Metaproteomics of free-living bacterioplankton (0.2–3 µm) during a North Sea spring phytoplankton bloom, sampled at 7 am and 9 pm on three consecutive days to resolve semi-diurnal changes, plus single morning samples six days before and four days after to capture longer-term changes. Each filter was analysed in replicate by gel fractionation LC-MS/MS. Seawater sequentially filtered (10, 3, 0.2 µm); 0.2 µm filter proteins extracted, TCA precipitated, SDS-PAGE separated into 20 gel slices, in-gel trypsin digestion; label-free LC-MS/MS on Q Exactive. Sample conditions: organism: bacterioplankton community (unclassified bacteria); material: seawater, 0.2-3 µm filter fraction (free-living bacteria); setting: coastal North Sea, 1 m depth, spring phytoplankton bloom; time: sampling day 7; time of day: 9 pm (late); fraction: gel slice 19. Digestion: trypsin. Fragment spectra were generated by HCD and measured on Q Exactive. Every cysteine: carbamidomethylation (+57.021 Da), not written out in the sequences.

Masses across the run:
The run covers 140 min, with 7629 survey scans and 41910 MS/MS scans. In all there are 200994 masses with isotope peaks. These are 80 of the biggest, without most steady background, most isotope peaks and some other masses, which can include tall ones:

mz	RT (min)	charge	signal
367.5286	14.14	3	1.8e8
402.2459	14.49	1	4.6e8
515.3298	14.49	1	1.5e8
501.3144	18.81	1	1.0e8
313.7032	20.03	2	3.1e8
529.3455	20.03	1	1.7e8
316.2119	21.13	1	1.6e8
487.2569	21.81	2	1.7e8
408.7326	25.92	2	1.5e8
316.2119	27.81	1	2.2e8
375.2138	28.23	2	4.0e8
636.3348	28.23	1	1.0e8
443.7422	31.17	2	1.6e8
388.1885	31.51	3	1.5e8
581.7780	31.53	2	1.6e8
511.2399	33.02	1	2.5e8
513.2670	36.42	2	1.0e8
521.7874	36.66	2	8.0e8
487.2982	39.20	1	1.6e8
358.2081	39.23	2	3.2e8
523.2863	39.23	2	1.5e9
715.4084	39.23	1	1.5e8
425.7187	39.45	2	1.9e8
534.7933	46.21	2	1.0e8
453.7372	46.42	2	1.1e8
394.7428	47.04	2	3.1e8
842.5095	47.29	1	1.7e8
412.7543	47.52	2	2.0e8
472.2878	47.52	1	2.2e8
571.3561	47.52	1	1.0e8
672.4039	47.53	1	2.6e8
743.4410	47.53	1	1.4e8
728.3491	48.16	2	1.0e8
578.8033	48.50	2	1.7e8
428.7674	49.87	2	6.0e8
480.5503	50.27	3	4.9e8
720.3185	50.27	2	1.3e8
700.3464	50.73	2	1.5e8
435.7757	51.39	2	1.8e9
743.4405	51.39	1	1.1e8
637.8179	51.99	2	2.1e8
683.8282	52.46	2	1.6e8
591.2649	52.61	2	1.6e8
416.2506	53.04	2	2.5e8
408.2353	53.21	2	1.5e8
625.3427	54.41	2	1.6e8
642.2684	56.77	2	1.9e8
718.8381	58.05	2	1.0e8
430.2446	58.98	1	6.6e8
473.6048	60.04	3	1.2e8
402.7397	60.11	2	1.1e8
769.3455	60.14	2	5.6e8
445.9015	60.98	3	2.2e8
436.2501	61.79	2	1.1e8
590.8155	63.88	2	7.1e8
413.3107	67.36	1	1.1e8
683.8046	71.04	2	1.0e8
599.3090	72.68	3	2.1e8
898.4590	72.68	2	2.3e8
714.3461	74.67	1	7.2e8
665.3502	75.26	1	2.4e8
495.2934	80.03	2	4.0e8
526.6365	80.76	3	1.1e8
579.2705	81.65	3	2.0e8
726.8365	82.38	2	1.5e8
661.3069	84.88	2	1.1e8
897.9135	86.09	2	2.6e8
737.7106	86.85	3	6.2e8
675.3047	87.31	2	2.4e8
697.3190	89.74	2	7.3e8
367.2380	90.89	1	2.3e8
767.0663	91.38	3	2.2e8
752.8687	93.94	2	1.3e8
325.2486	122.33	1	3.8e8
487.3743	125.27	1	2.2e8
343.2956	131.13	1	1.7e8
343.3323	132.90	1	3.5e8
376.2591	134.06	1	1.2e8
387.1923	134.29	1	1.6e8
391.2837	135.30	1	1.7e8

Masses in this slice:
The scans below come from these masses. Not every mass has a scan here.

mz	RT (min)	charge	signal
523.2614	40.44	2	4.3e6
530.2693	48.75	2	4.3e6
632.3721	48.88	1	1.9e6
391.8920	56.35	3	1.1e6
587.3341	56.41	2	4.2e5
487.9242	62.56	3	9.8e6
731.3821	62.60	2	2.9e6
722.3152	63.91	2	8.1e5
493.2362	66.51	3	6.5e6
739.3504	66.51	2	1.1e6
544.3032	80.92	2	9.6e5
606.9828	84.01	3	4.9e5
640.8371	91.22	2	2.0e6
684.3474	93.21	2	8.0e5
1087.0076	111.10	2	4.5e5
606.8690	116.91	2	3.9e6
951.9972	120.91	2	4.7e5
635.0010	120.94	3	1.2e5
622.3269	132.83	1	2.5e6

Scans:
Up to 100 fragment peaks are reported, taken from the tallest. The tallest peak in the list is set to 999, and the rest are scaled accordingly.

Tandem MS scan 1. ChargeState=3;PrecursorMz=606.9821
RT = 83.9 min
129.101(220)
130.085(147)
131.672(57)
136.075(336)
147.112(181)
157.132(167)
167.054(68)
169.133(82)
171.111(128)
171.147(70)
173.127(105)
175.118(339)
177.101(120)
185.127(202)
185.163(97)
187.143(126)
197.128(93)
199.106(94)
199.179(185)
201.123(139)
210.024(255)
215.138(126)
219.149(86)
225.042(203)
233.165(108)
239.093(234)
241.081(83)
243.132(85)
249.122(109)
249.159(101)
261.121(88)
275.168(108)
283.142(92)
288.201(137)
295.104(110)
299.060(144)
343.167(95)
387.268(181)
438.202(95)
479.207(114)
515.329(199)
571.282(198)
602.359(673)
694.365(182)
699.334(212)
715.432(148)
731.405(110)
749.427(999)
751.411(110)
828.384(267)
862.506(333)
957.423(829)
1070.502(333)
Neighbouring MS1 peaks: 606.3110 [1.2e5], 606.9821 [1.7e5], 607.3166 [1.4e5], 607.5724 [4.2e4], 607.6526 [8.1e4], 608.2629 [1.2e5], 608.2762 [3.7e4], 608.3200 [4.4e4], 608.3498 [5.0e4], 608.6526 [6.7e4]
Leading candidate: GERVEQEEIFSQVLR
ID confidence: 99%
Peak labels:
y6 749.427
b8 957.423
y5 602.359
y1 175.118
y7 862.506
b9 1070.502
b7 828.384
b6 699.334
y4 515.329
b5 571.282
y3 387.268
y2 288.201
int EI-28 215.138
b8(2+) 479.207
y6-18 731.405
b3 343.167
int EI 243.132

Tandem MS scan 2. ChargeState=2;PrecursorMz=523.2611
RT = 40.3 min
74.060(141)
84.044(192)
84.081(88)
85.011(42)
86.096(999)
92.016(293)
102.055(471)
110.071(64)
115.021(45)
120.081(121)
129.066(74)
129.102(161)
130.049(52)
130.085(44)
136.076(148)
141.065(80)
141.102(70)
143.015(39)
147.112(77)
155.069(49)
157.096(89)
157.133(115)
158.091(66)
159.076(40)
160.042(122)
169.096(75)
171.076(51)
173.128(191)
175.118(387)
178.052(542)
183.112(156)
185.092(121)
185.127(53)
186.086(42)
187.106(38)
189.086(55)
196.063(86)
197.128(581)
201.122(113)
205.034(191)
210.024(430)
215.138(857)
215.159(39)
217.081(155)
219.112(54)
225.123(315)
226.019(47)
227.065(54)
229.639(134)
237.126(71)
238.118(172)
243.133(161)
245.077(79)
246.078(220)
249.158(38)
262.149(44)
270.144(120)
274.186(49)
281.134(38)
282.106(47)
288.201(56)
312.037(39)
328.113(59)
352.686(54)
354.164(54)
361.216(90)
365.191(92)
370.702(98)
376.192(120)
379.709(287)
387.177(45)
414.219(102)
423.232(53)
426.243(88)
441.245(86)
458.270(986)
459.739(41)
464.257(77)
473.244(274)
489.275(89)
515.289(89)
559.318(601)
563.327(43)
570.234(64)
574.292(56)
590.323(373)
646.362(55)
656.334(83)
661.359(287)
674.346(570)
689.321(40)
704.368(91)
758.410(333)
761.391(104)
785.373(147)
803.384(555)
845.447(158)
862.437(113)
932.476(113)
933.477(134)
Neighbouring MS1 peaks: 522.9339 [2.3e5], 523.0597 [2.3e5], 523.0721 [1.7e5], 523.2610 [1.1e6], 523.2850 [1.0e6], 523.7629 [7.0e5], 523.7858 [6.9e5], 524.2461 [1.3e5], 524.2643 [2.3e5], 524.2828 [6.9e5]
Leading candidate: ELEDTPSVR
ID confidence: 99%
Peak labels:
L/I immonium 86.096
y4 458.270
a2 215.138
y5 559.318
y6 674.346
y7 803.384
a1 102.055
y1 175.118
b2-18 225.123
E-18 immonium 84.044
b2 243.133
int DT 217.081
y7-18 785.373
T immonium 74.060
y4(2+) 229.639
int PS 185.092
y3 361.216
int PS-28 157.096
y4-17 441.245
y6-18 656.334
int ED 245.077
int SV-18 169.096
y1-17 158.091
b5-18 570.234
int DT-28 189.086
b3-18 354.164
int ED-18 227.065
y2 274.186
int SV 187.106

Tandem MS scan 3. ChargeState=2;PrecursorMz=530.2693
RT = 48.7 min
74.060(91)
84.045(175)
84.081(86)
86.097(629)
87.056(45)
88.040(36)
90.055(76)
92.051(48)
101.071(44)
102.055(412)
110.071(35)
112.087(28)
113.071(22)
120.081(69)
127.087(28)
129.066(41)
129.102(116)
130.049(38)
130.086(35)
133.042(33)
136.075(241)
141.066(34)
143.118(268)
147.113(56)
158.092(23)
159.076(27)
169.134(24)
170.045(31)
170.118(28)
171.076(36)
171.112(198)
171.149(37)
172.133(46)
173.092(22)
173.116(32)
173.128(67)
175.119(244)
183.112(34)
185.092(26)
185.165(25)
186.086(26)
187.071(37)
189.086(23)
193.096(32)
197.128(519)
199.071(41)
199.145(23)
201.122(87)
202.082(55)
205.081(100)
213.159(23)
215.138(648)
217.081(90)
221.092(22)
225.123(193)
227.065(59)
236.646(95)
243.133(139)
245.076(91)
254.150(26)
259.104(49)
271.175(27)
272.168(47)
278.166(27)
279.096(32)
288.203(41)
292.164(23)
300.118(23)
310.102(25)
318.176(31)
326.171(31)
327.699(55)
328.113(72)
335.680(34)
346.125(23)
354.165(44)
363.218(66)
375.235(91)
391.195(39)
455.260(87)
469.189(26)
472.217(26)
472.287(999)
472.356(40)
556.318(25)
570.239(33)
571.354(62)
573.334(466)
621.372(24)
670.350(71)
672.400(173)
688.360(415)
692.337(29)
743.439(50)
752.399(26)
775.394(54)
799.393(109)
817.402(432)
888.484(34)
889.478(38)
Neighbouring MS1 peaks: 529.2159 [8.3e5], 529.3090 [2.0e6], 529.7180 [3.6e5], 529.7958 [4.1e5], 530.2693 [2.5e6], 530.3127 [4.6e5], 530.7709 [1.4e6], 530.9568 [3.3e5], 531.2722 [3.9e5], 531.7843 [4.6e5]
Leading candidate: unidentified

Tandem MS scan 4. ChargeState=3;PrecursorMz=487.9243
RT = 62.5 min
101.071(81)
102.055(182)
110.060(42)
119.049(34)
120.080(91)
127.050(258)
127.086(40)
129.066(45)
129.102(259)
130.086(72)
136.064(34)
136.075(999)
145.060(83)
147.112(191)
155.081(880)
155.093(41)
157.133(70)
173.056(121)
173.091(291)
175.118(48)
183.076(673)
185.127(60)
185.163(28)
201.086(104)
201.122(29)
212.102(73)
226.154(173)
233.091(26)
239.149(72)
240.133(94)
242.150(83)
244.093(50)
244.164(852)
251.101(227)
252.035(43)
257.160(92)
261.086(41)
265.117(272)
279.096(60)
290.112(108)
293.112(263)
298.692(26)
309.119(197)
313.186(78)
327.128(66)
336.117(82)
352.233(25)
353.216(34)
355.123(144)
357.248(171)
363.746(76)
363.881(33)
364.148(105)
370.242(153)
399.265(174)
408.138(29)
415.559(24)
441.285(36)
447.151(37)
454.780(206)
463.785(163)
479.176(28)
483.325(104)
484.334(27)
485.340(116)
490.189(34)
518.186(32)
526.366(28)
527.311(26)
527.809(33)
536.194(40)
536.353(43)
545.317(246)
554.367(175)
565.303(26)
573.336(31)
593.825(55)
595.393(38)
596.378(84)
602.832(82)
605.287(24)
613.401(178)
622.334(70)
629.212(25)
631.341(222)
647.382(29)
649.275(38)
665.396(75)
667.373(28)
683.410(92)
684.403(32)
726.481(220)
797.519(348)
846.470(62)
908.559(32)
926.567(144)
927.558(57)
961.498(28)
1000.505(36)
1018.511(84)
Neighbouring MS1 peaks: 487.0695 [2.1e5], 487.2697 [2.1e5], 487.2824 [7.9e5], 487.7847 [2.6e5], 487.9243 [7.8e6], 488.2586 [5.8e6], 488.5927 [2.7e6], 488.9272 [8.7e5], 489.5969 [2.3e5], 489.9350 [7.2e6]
Leading candidate: EAGDYEALQKLPK
ID confidence: 99%
Peak labels:
Y immonium 136.075
y2 244.164
b2-18 183.076
y7 797.519
a2 173.091
int YE-28 265.117
int YE 293.112
y1-18 129.102
y9(2+) 545.317
int DY-28 251.101
y11(2+) 631.341
y6 726.481
y8-18(2+) 454.780
y1 147.112
a1 102.055
y5 613.401
y7(2+) 399.265
y2-18 226.154
y3 357.248
y8(2+) 463.785
int LQK 370.242
b4-18 355.123
y8 926.567
int GD 173.056
y4 485.340
int YEA 364.148
int LQKL 483.325
b2 201.086
int QK 257.160
y5-17 596.378
int LQ 242.150
int GD-28 145.060
y10(2+) 602.832
int GDY 336.117
Q immonium 101.071
int ALQ 313.186
y6(2+) 363.746
y1-17 130.086
int AL-28 157.133
y11-18(2+) 622.334
int AL 185.127
int DY 279.096
y10-18(2+) 593.825
int AGD 244.093
int AG 129.066
b5 536.194
y8-18 908.559
b5-18 518.186
int DYE 408.138
int DYEA 479.176
y5-17(2+) 298.692

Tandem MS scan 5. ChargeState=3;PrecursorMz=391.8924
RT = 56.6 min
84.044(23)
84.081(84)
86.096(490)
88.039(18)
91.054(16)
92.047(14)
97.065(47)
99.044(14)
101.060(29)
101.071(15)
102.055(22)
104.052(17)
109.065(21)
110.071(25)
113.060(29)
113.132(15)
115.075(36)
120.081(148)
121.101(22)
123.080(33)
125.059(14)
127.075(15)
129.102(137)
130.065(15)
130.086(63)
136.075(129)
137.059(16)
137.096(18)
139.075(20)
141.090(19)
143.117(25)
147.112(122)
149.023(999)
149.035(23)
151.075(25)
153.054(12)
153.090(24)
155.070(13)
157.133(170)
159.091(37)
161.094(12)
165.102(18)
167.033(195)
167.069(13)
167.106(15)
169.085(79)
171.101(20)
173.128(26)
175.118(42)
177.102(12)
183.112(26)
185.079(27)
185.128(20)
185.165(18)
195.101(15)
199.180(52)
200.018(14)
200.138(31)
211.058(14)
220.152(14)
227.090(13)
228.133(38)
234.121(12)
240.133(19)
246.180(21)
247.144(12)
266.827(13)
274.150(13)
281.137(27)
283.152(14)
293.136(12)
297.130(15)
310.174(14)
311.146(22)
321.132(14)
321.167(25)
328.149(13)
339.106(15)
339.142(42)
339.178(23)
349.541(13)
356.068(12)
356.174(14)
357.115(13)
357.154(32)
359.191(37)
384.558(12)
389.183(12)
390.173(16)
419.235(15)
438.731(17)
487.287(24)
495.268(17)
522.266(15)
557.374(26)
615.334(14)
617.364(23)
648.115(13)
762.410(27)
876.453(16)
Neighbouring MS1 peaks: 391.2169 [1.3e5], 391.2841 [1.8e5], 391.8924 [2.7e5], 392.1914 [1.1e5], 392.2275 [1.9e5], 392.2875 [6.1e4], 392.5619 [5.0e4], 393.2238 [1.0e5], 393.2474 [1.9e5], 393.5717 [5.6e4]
Leading candidate: AILNFQKPDK
ID confidence: 99%
Peak labels:
L/I immonium 86.096
a2 157.133
F immonium 120.081
y1-18 129.102
y1 147.112
K-17 immonium 84.081
y1-17 130.086
y3 359.191
y6 762.410
y4 487.287
Q-17 immonium 84.044
b2 185.128
D immonium 88.039
y8(2+) 495.268
y7(2+) 438.731
y7 876.453
int NFQ 390.173
Q immonium 101.071

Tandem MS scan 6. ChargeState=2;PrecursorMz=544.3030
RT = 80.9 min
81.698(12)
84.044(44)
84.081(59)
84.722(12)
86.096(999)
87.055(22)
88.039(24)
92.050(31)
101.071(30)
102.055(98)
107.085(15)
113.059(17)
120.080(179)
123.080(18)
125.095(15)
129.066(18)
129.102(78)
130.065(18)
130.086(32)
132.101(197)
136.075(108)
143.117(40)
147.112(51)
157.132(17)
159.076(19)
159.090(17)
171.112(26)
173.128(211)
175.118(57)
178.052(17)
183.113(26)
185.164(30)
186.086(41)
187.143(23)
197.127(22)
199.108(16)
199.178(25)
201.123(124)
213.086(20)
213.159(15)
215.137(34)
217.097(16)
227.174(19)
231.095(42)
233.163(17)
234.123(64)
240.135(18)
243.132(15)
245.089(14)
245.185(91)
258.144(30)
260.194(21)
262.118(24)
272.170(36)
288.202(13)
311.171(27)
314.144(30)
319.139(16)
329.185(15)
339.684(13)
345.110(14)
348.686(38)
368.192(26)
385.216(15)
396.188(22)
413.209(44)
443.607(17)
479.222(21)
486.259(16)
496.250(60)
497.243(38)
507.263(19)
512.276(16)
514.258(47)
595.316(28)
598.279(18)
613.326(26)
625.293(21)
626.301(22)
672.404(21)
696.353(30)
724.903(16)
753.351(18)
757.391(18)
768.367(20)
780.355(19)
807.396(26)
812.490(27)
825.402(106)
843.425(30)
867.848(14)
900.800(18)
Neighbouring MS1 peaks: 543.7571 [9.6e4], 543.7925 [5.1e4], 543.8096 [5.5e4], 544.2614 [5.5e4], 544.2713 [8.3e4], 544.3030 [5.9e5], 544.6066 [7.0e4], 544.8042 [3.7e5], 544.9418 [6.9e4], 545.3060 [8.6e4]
Leading candidate: TVGAGQVTEIL
ID confidence: 99%
Peak labels:
L/I immonium 86.096
a2 173.128
y1 132.101
b2 201.123
b9-18 825.402
E immonium 102.055
y2 245.185
b6-18 496.250
b6 514.258
E-18 immonium 84.044
int TE 231.095
int GQ 186.086
int EI-28 215.137
Q immonium 101.071
int GAGQ 314.144
b3 258.144
b9 843.425
b7-18 595.316
b4-18 311.171
b5-18 368.192
b7 613.326
b2-18 183.113
int TE-18 213.086
y2-18 227.174
int GA 129.066
b3-18 240.135
int EI 243.132

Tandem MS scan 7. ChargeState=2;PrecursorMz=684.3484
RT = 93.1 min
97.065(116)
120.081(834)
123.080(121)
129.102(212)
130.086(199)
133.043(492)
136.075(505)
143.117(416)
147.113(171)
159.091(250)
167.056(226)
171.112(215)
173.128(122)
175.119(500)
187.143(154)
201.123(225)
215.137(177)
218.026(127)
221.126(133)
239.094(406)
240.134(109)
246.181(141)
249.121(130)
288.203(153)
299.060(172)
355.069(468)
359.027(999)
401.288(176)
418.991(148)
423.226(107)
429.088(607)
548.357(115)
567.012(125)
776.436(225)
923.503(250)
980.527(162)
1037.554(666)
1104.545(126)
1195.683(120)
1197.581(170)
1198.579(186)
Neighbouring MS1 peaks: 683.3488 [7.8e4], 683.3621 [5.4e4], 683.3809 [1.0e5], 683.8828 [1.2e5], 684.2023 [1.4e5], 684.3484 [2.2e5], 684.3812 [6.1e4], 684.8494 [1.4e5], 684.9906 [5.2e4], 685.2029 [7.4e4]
Leading candidate: GLCGGFNNFIIR
ID confidence: 99%
Peak labels:
F immonium 120.081
y9 1037.554
y1 175.119
C(cam) immonium 133.043
a2 143.117
y7 923.503
y6 776.436
b2 171.112
y10 iso1 1198.579
y3 401.288
y10 1197.581
y8 980.527
y2 288.203
y4 548.357

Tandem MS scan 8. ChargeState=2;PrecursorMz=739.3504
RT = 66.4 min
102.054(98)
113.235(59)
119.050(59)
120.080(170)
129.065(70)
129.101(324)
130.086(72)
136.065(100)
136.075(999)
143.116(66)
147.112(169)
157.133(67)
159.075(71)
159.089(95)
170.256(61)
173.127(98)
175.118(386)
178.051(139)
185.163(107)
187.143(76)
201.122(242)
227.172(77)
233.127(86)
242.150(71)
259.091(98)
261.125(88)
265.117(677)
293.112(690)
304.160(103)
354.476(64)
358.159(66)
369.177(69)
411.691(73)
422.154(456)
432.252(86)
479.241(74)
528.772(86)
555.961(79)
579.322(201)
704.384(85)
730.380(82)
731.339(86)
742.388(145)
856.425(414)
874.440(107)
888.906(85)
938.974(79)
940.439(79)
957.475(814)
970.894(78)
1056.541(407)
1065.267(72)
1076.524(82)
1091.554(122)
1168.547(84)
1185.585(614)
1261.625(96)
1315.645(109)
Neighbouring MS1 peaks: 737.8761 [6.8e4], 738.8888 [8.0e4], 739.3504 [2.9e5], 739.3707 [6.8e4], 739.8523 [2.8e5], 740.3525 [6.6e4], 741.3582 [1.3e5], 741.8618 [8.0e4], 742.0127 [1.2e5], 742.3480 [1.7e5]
Leading candidate: YEEVTNYFKER
ID confidence: 99%
Peak labels:
Y immonium 136.075
y7 957.475
b2 293.112
a2 265.117
y9 1185.585
b3 422.154
y6 856.425
y8 1056.541
y1 175.118
int VT 201.122
y4 579.322
F immonium 120.080
y5 742.388
y2 304.160
E immonium 102.054
int VT-28 173.127
int EE 259.091
y3 432.252
y8(2+) 528.772
y7-17 940.439
y7(2+) 479.241
int EEV 358.159

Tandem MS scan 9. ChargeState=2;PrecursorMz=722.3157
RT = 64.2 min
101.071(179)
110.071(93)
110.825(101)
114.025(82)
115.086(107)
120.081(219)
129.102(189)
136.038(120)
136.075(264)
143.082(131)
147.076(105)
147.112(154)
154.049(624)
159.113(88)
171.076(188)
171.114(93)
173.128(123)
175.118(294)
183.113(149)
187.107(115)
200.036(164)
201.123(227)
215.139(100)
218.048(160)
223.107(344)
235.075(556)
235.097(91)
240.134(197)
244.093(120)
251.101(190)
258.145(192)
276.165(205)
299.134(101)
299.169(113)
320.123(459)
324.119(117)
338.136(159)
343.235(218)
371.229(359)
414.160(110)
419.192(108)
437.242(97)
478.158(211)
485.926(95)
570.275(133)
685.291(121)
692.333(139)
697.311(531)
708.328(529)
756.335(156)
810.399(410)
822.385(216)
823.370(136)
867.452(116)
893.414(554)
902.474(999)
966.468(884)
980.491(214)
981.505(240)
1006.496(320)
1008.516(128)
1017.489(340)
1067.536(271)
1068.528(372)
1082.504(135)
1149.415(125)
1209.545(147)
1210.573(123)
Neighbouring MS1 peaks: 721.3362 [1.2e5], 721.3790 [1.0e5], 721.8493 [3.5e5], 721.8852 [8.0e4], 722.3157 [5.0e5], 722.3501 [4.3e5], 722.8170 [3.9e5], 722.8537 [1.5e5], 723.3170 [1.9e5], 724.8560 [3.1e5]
Leading candidate: SM[+15.9949]QDPIADM[+15.9949]FTR
ID confidence: 99%
Peak labels:
y8-64 902.474
y8 966.468
b2 235.075
y9-64 1017.489
y1 175.118
F immonium 120.081
b4 478.158
y2 276.165
b2-64 171.076
Q immonium 101.071
y6 756.335
y10 1209.545
y6-64 692.333
y4 570.275
y5 685.291
b4-64 414.160
b3-64 299.134

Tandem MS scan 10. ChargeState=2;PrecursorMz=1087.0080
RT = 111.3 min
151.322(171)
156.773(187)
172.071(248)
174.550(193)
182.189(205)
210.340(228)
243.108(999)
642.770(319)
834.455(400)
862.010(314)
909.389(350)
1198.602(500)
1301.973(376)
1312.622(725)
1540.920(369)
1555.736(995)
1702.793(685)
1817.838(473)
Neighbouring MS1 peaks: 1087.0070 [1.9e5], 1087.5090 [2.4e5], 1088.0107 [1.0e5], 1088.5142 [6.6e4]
Leading candidate: no peptide assigned

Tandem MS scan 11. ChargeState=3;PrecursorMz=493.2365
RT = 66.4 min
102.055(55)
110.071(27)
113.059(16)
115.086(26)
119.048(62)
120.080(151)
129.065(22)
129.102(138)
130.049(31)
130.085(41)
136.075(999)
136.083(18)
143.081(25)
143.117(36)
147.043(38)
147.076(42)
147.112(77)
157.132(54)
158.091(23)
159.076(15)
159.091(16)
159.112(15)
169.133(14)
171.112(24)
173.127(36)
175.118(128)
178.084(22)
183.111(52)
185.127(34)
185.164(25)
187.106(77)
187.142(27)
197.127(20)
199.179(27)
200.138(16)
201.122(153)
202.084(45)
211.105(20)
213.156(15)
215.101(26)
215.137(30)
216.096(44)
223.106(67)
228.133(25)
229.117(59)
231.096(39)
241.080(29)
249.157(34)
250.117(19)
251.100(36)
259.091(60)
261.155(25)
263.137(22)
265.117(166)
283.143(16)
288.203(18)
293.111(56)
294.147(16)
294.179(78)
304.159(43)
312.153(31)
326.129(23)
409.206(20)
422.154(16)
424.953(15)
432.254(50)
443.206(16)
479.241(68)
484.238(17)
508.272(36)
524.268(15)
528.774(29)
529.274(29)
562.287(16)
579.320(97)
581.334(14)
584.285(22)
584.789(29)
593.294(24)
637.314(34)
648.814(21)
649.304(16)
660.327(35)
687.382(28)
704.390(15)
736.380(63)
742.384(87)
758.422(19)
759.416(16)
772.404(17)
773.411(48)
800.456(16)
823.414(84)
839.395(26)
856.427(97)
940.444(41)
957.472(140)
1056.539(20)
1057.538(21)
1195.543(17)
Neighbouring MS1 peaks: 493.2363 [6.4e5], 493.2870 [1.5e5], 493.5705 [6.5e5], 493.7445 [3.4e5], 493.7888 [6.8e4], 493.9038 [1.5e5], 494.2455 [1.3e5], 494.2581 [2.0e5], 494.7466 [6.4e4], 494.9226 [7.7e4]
The same neutral mass as scan 8, in a different charge state and at about the same time. The peaks in common include scan 8's y3, y4, y5, y6, y7, y7(2+), y8 and y8(2+).
Leading candidate: YEEVTNYFKER
ID confidence: 99%
Peak labels:
Y immonium 136.075
a2 265.117
int VT 201.122
F immonium 120.080
y7 957.472
y1 175.118
y6 856.427
y4 579.320
y5 742.384
y7(2+) 479.241
int EE 259.091
int EV 229.117
b2 293.111
E immonium 102.055
int VT-18 183.111
y3 432.254
int TN 216.096
y2 304.159
y7-17 940.444
int EE-28 231.096
int VT-28 173.127
y8(2+) iso1 529.274
y9-18(2+) iso1 584.789
y8(2+) 528.774
int EE-18 241.080
y6-17 839.395
y9(2+) 593.294
y1-17 158.091
y9-18(2+) 584.285
y8 iso1 1057.538
y10-18(2+) 648.814
y8 1056.539
int EV-18 211.105
y10-17(2+) 649.304
b3 422.154

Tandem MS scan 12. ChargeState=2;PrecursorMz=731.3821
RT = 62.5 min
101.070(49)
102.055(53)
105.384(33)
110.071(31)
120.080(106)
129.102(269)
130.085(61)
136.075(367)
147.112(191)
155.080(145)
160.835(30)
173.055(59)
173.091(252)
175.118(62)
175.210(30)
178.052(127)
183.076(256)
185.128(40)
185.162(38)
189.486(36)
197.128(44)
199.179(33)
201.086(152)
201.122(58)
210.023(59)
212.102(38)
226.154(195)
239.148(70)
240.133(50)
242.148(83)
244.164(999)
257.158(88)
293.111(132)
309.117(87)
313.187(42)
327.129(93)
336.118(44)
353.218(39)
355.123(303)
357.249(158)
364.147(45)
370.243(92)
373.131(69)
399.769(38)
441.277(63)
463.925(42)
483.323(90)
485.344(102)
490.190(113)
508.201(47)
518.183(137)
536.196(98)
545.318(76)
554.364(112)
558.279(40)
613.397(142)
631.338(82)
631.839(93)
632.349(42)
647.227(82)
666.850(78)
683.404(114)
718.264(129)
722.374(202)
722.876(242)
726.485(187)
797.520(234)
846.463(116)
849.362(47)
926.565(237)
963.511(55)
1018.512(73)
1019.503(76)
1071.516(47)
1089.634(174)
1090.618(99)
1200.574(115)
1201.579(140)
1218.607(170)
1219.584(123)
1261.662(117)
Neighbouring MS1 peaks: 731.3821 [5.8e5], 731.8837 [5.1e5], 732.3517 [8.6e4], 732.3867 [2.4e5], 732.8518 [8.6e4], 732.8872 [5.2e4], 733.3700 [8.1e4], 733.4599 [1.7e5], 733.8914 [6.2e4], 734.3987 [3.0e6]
Same neutral mass as scan 4, in a different charge state and at about the same time. Recurring here: that scan's y3, y4, y5, y6, y7, y8, y9(2+) and y11(2+).
Leading candidate: EAGDYEALQKLPK
ID confidence: 99%
Peak labels:
y2 244.164
Y immonium 136.075
b4-18 355.123
y1-18 129.102
b2-18 183.076
a2 173.091
precursor-17(2+) 722.876
y8 926.565
y7 797.520
precursor-18(2+) 722.374
y2-18 226.154
y1 147.112
y6 726.485
y9 1089.634
b11 1218.607
y3 357.249
b2 201.086
y5 613.397
b11-17 1201.579
b5-18 518.183
int YE 293.111
b7-18 718.264
y11 1261.662
b11-18 1200.574
y4 485.344
b5 536.196
y11(2+) iso1 631.839
int LQK 370.243
int LQKL 483.323
int QK 257.158
int LQ 242.148
y11(2+) 631.338
b6-18 647.227
y12(2+) 666.850
y9(2+) 545.318
b4 373.131
int ALQK 441.277
y1-17 130.085
int GD 173.055
a1 102.055
Q immonium 101.070
a5 508.201
b8 849.362
int YEA 364.147
int GDY 336.118
int ALQ 313.187
int AL 185.128

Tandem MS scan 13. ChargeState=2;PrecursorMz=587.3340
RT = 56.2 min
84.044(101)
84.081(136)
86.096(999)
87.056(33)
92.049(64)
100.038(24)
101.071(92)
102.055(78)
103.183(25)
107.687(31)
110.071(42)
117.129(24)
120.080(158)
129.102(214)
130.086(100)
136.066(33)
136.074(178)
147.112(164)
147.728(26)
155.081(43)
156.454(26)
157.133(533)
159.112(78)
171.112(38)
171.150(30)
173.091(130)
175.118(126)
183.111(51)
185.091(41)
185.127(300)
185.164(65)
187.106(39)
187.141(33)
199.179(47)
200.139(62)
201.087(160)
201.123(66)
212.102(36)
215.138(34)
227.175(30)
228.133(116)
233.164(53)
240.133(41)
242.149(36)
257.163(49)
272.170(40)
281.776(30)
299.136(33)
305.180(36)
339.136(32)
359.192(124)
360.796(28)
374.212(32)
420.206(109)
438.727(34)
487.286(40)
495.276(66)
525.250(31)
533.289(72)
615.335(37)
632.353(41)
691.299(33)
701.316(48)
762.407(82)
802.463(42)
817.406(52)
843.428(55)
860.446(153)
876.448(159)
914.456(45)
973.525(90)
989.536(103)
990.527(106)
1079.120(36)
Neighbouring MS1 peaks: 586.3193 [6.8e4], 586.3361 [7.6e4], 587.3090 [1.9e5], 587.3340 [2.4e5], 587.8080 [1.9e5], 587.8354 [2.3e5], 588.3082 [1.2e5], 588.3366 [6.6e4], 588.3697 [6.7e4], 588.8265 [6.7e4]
The same neutral mass as scan 5, in a different charge state and at about the same time. Recurring here: scan 5's b2, y1, y3, y4, y6, y7, y7(2+) and y8(2+).
Leading candidate: AILNFQKPDK
ID confidence: 99%
Peak labels:
L/I immonium 86.096
a2 157.133
b2 185.127
y1-18 129.102
y1 147.112
y7 876.448
F immonium 120.080
K-17 immonium 84.081
y3 359.192
int LN 228.133
y8 989.536
Q-17 immonium 84.044
y1-17 130.086
Q immonium 101.071
y6 762.407
y8(2+) 495.276
int LN-28 200.139
int IL-28 199.179
y4 487.286
y5 615.335
y7(2+) 438.727
N immonium 87.056
int IL 227.175

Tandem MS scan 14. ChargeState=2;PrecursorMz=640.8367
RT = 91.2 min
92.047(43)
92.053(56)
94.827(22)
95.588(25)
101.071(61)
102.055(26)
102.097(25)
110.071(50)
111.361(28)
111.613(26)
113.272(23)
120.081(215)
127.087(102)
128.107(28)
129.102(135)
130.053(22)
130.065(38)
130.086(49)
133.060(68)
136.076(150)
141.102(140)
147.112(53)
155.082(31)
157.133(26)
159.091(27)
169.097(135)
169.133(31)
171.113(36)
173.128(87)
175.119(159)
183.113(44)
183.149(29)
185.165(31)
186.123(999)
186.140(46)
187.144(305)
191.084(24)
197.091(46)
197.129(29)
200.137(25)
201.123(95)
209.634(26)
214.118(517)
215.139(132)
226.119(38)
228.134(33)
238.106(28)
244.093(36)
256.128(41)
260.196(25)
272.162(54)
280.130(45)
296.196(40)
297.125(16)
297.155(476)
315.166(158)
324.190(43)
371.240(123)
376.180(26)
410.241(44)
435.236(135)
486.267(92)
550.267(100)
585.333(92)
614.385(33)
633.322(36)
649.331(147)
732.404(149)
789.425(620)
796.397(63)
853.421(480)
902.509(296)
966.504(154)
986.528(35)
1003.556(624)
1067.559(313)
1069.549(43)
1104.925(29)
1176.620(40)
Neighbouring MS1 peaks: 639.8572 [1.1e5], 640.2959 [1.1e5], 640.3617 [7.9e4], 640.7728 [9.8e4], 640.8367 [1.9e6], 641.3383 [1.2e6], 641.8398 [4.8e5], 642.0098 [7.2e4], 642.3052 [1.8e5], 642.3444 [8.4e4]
Leading candidate: NVTLGFVDLM[+15.9949]R
ID confidence: 99%
Peak labels:
a2 186.123
y9-64 1003.556
y7-64 789.425
b2 214.118
y7 853.421
b3-18 297.155
y9 1067.559
int TL-28 187.144
y8-64 902.509
F immonium 120.081
y1 175.119
b3 315.166
y8 966.504
y6-64 732.404
y5 649.331
y3 435.236
int TL 215.139
y3-64 371.240
y4 550.267
int VT 201.123
y4-64 486.267
y5-64 585.333
int VT-28 173.128
y6 796.397
int TLG 272.162
b2-17 197.091
int VT-18 183.113
b4-18 410.241
int LG 171.113
int TL-18 197.129

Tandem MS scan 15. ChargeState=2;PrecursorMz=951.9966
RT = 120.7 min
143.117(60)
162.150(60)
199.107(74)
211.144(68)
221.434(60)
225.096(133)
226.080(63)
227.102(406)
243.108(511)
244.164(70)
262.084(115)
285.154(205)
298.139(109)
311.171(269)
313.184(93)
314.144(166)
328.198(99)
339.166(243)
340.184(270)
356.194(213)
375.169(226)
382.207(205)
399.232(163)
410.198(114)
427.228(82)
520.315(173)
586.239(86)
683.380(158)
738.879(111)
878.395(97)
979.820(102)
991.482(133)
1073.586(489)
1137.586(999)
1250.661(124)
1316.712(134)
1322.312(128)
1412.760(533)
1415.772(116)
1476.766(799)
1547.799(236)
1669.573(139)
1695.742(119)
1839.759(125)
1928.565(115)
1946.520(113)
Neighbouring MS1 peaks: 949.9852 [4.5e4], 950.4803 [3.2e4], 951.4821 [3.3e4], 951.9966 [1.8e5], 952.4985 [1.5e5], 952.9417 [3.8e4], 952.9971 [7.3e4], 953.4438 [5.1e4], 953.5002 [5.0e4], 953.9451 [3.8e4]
Leading candidate: ANGLAPEIPEDLYM[+15.9949]LIK
ID confidence: 90%
Peak labels:
y9 1137.586
y12 1476.766
y12-64 1412.760
b3 243.108
y9-64 1073.586
int PE 227.102
int PEI 340.184
b4-17 339.166
y13 1547.799
b4 356.194
int NGL 285.154
y4 520.315
a5 399.232
y5 683.380
b3-18 225.096
y10 1250.661
b5-17 410.198
y12(2+) 738.879
int APE 298.139
a4 328.198
b5 427.228
int PE-28 199.107
int IP 211.144
b3-17 226.080

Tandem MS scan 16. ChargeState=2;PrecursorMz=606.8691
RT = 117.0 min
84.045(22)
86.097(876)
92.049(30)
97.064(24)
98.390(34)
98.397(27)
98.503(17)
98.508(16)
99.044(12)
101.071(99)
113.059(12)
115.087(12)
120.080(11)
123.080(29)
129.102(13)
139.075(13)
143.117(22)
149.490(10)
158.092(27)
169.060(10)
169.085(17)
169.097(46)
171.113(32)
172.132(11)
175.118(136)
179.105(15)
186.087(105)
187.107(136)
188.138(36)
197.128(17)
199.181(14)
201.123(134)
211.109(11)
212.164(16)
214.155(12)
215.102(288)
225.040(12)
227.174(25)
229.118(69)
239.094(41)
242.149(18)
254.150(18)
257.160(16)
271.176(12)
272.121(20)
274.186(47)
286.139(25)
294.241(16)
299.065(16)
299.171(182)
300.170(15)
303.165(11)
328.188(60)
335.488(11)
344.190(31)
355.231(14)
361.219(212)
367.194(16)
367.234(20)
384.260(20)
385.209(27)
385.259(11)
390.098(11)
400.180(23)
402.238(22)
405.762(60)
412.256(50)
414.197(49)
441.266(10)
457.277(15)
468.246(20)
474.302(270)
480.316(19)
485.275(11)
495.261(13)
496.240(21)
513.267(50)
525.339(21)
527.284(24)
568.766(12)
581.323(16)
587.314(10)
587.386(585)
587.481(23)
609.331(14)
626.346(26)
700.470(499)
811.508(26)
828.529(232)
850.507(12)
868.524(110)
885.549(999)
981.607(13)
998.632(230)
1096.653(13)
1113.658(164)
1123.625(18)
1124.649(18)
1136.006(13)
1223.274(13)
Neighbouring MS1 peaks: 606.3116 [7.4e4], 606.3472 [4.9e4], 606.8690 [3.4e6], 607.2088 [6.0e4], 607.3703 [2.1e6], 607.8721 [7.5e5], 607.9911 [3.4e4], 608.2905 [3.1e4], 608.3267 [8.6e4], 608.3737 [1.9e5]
Leading candidate: VDIGQILLSVR
ID confidence: 50%
Runners-up: VDIGQILISVR (confidence 50%)
Leucine and isoleucine cannot be told apart here.
Peak labels (first sequence):
y8 885.549
L/I immonium 86.097
y5 587.386
y6 700.470
b2 215.102
y4 474.302
y7 828.529
y9 998.632
y3 361.219
int IGQ 299.171
y10 1113.658
y1 175.118
a2 187.107
int LS 201.123
y8-17 868.524
int GQ 186.087
Q immonium 101.071
int DI 229.118
b3 328.188
y7-18(2+) 405.762
int IGQI 412.256
b5 513.267
int DIGQ 414.197
y2 274.186
int IG 171.113
y3-17 344.190
y1-17 158.092
b4 385.209
y7-17 811.508
b6 626.346
int IL 227.174
int DIG 286.139
Q-17 immonium 84.045
int IG-28 143.117
b5-17 496.240
int QI 242.149
y2-17 257.160
b4-18 367.194
y4-17 457.277
int QIL 355.231
int IL-28 199.181
y9-17 981.607
int QI-28 214.155

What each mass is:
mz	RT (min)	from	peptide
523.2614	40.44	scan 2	ELEDTPSVR
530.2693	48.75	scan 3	unknown
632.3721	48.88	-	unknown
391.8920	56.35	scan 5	AILNFQKPDK
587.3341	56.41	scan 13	AILNFQKPDK
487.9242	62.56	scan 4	EAGDYEALQKLPK
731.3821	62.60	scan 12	EAGDYEALQKLPK
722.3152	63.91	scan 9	SM[+15.9949]QDPIADM[+15.9949]FTR
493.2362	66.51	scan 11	YEEVTNYFKER
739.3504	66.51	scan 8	YEEVTNYFKER
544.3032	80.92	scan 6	TVGAGQVTEIL
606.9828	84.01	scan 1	GERVEQEEIFSQVLR
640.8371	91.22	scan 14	NVTLGFVDLM[+15.9949]R
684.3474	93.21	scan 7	GLCGGFNNFIIR
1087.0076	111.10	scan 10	unknown
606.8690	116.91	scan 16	VDIGQILLSVR (I or L uncertain)
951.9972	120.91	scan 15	ANGLAPEIPEDLYM[+15.9949]LIK
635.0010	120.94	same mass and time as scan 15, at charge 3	ANGLAPEIPEDLYM[+15.9949]LIK
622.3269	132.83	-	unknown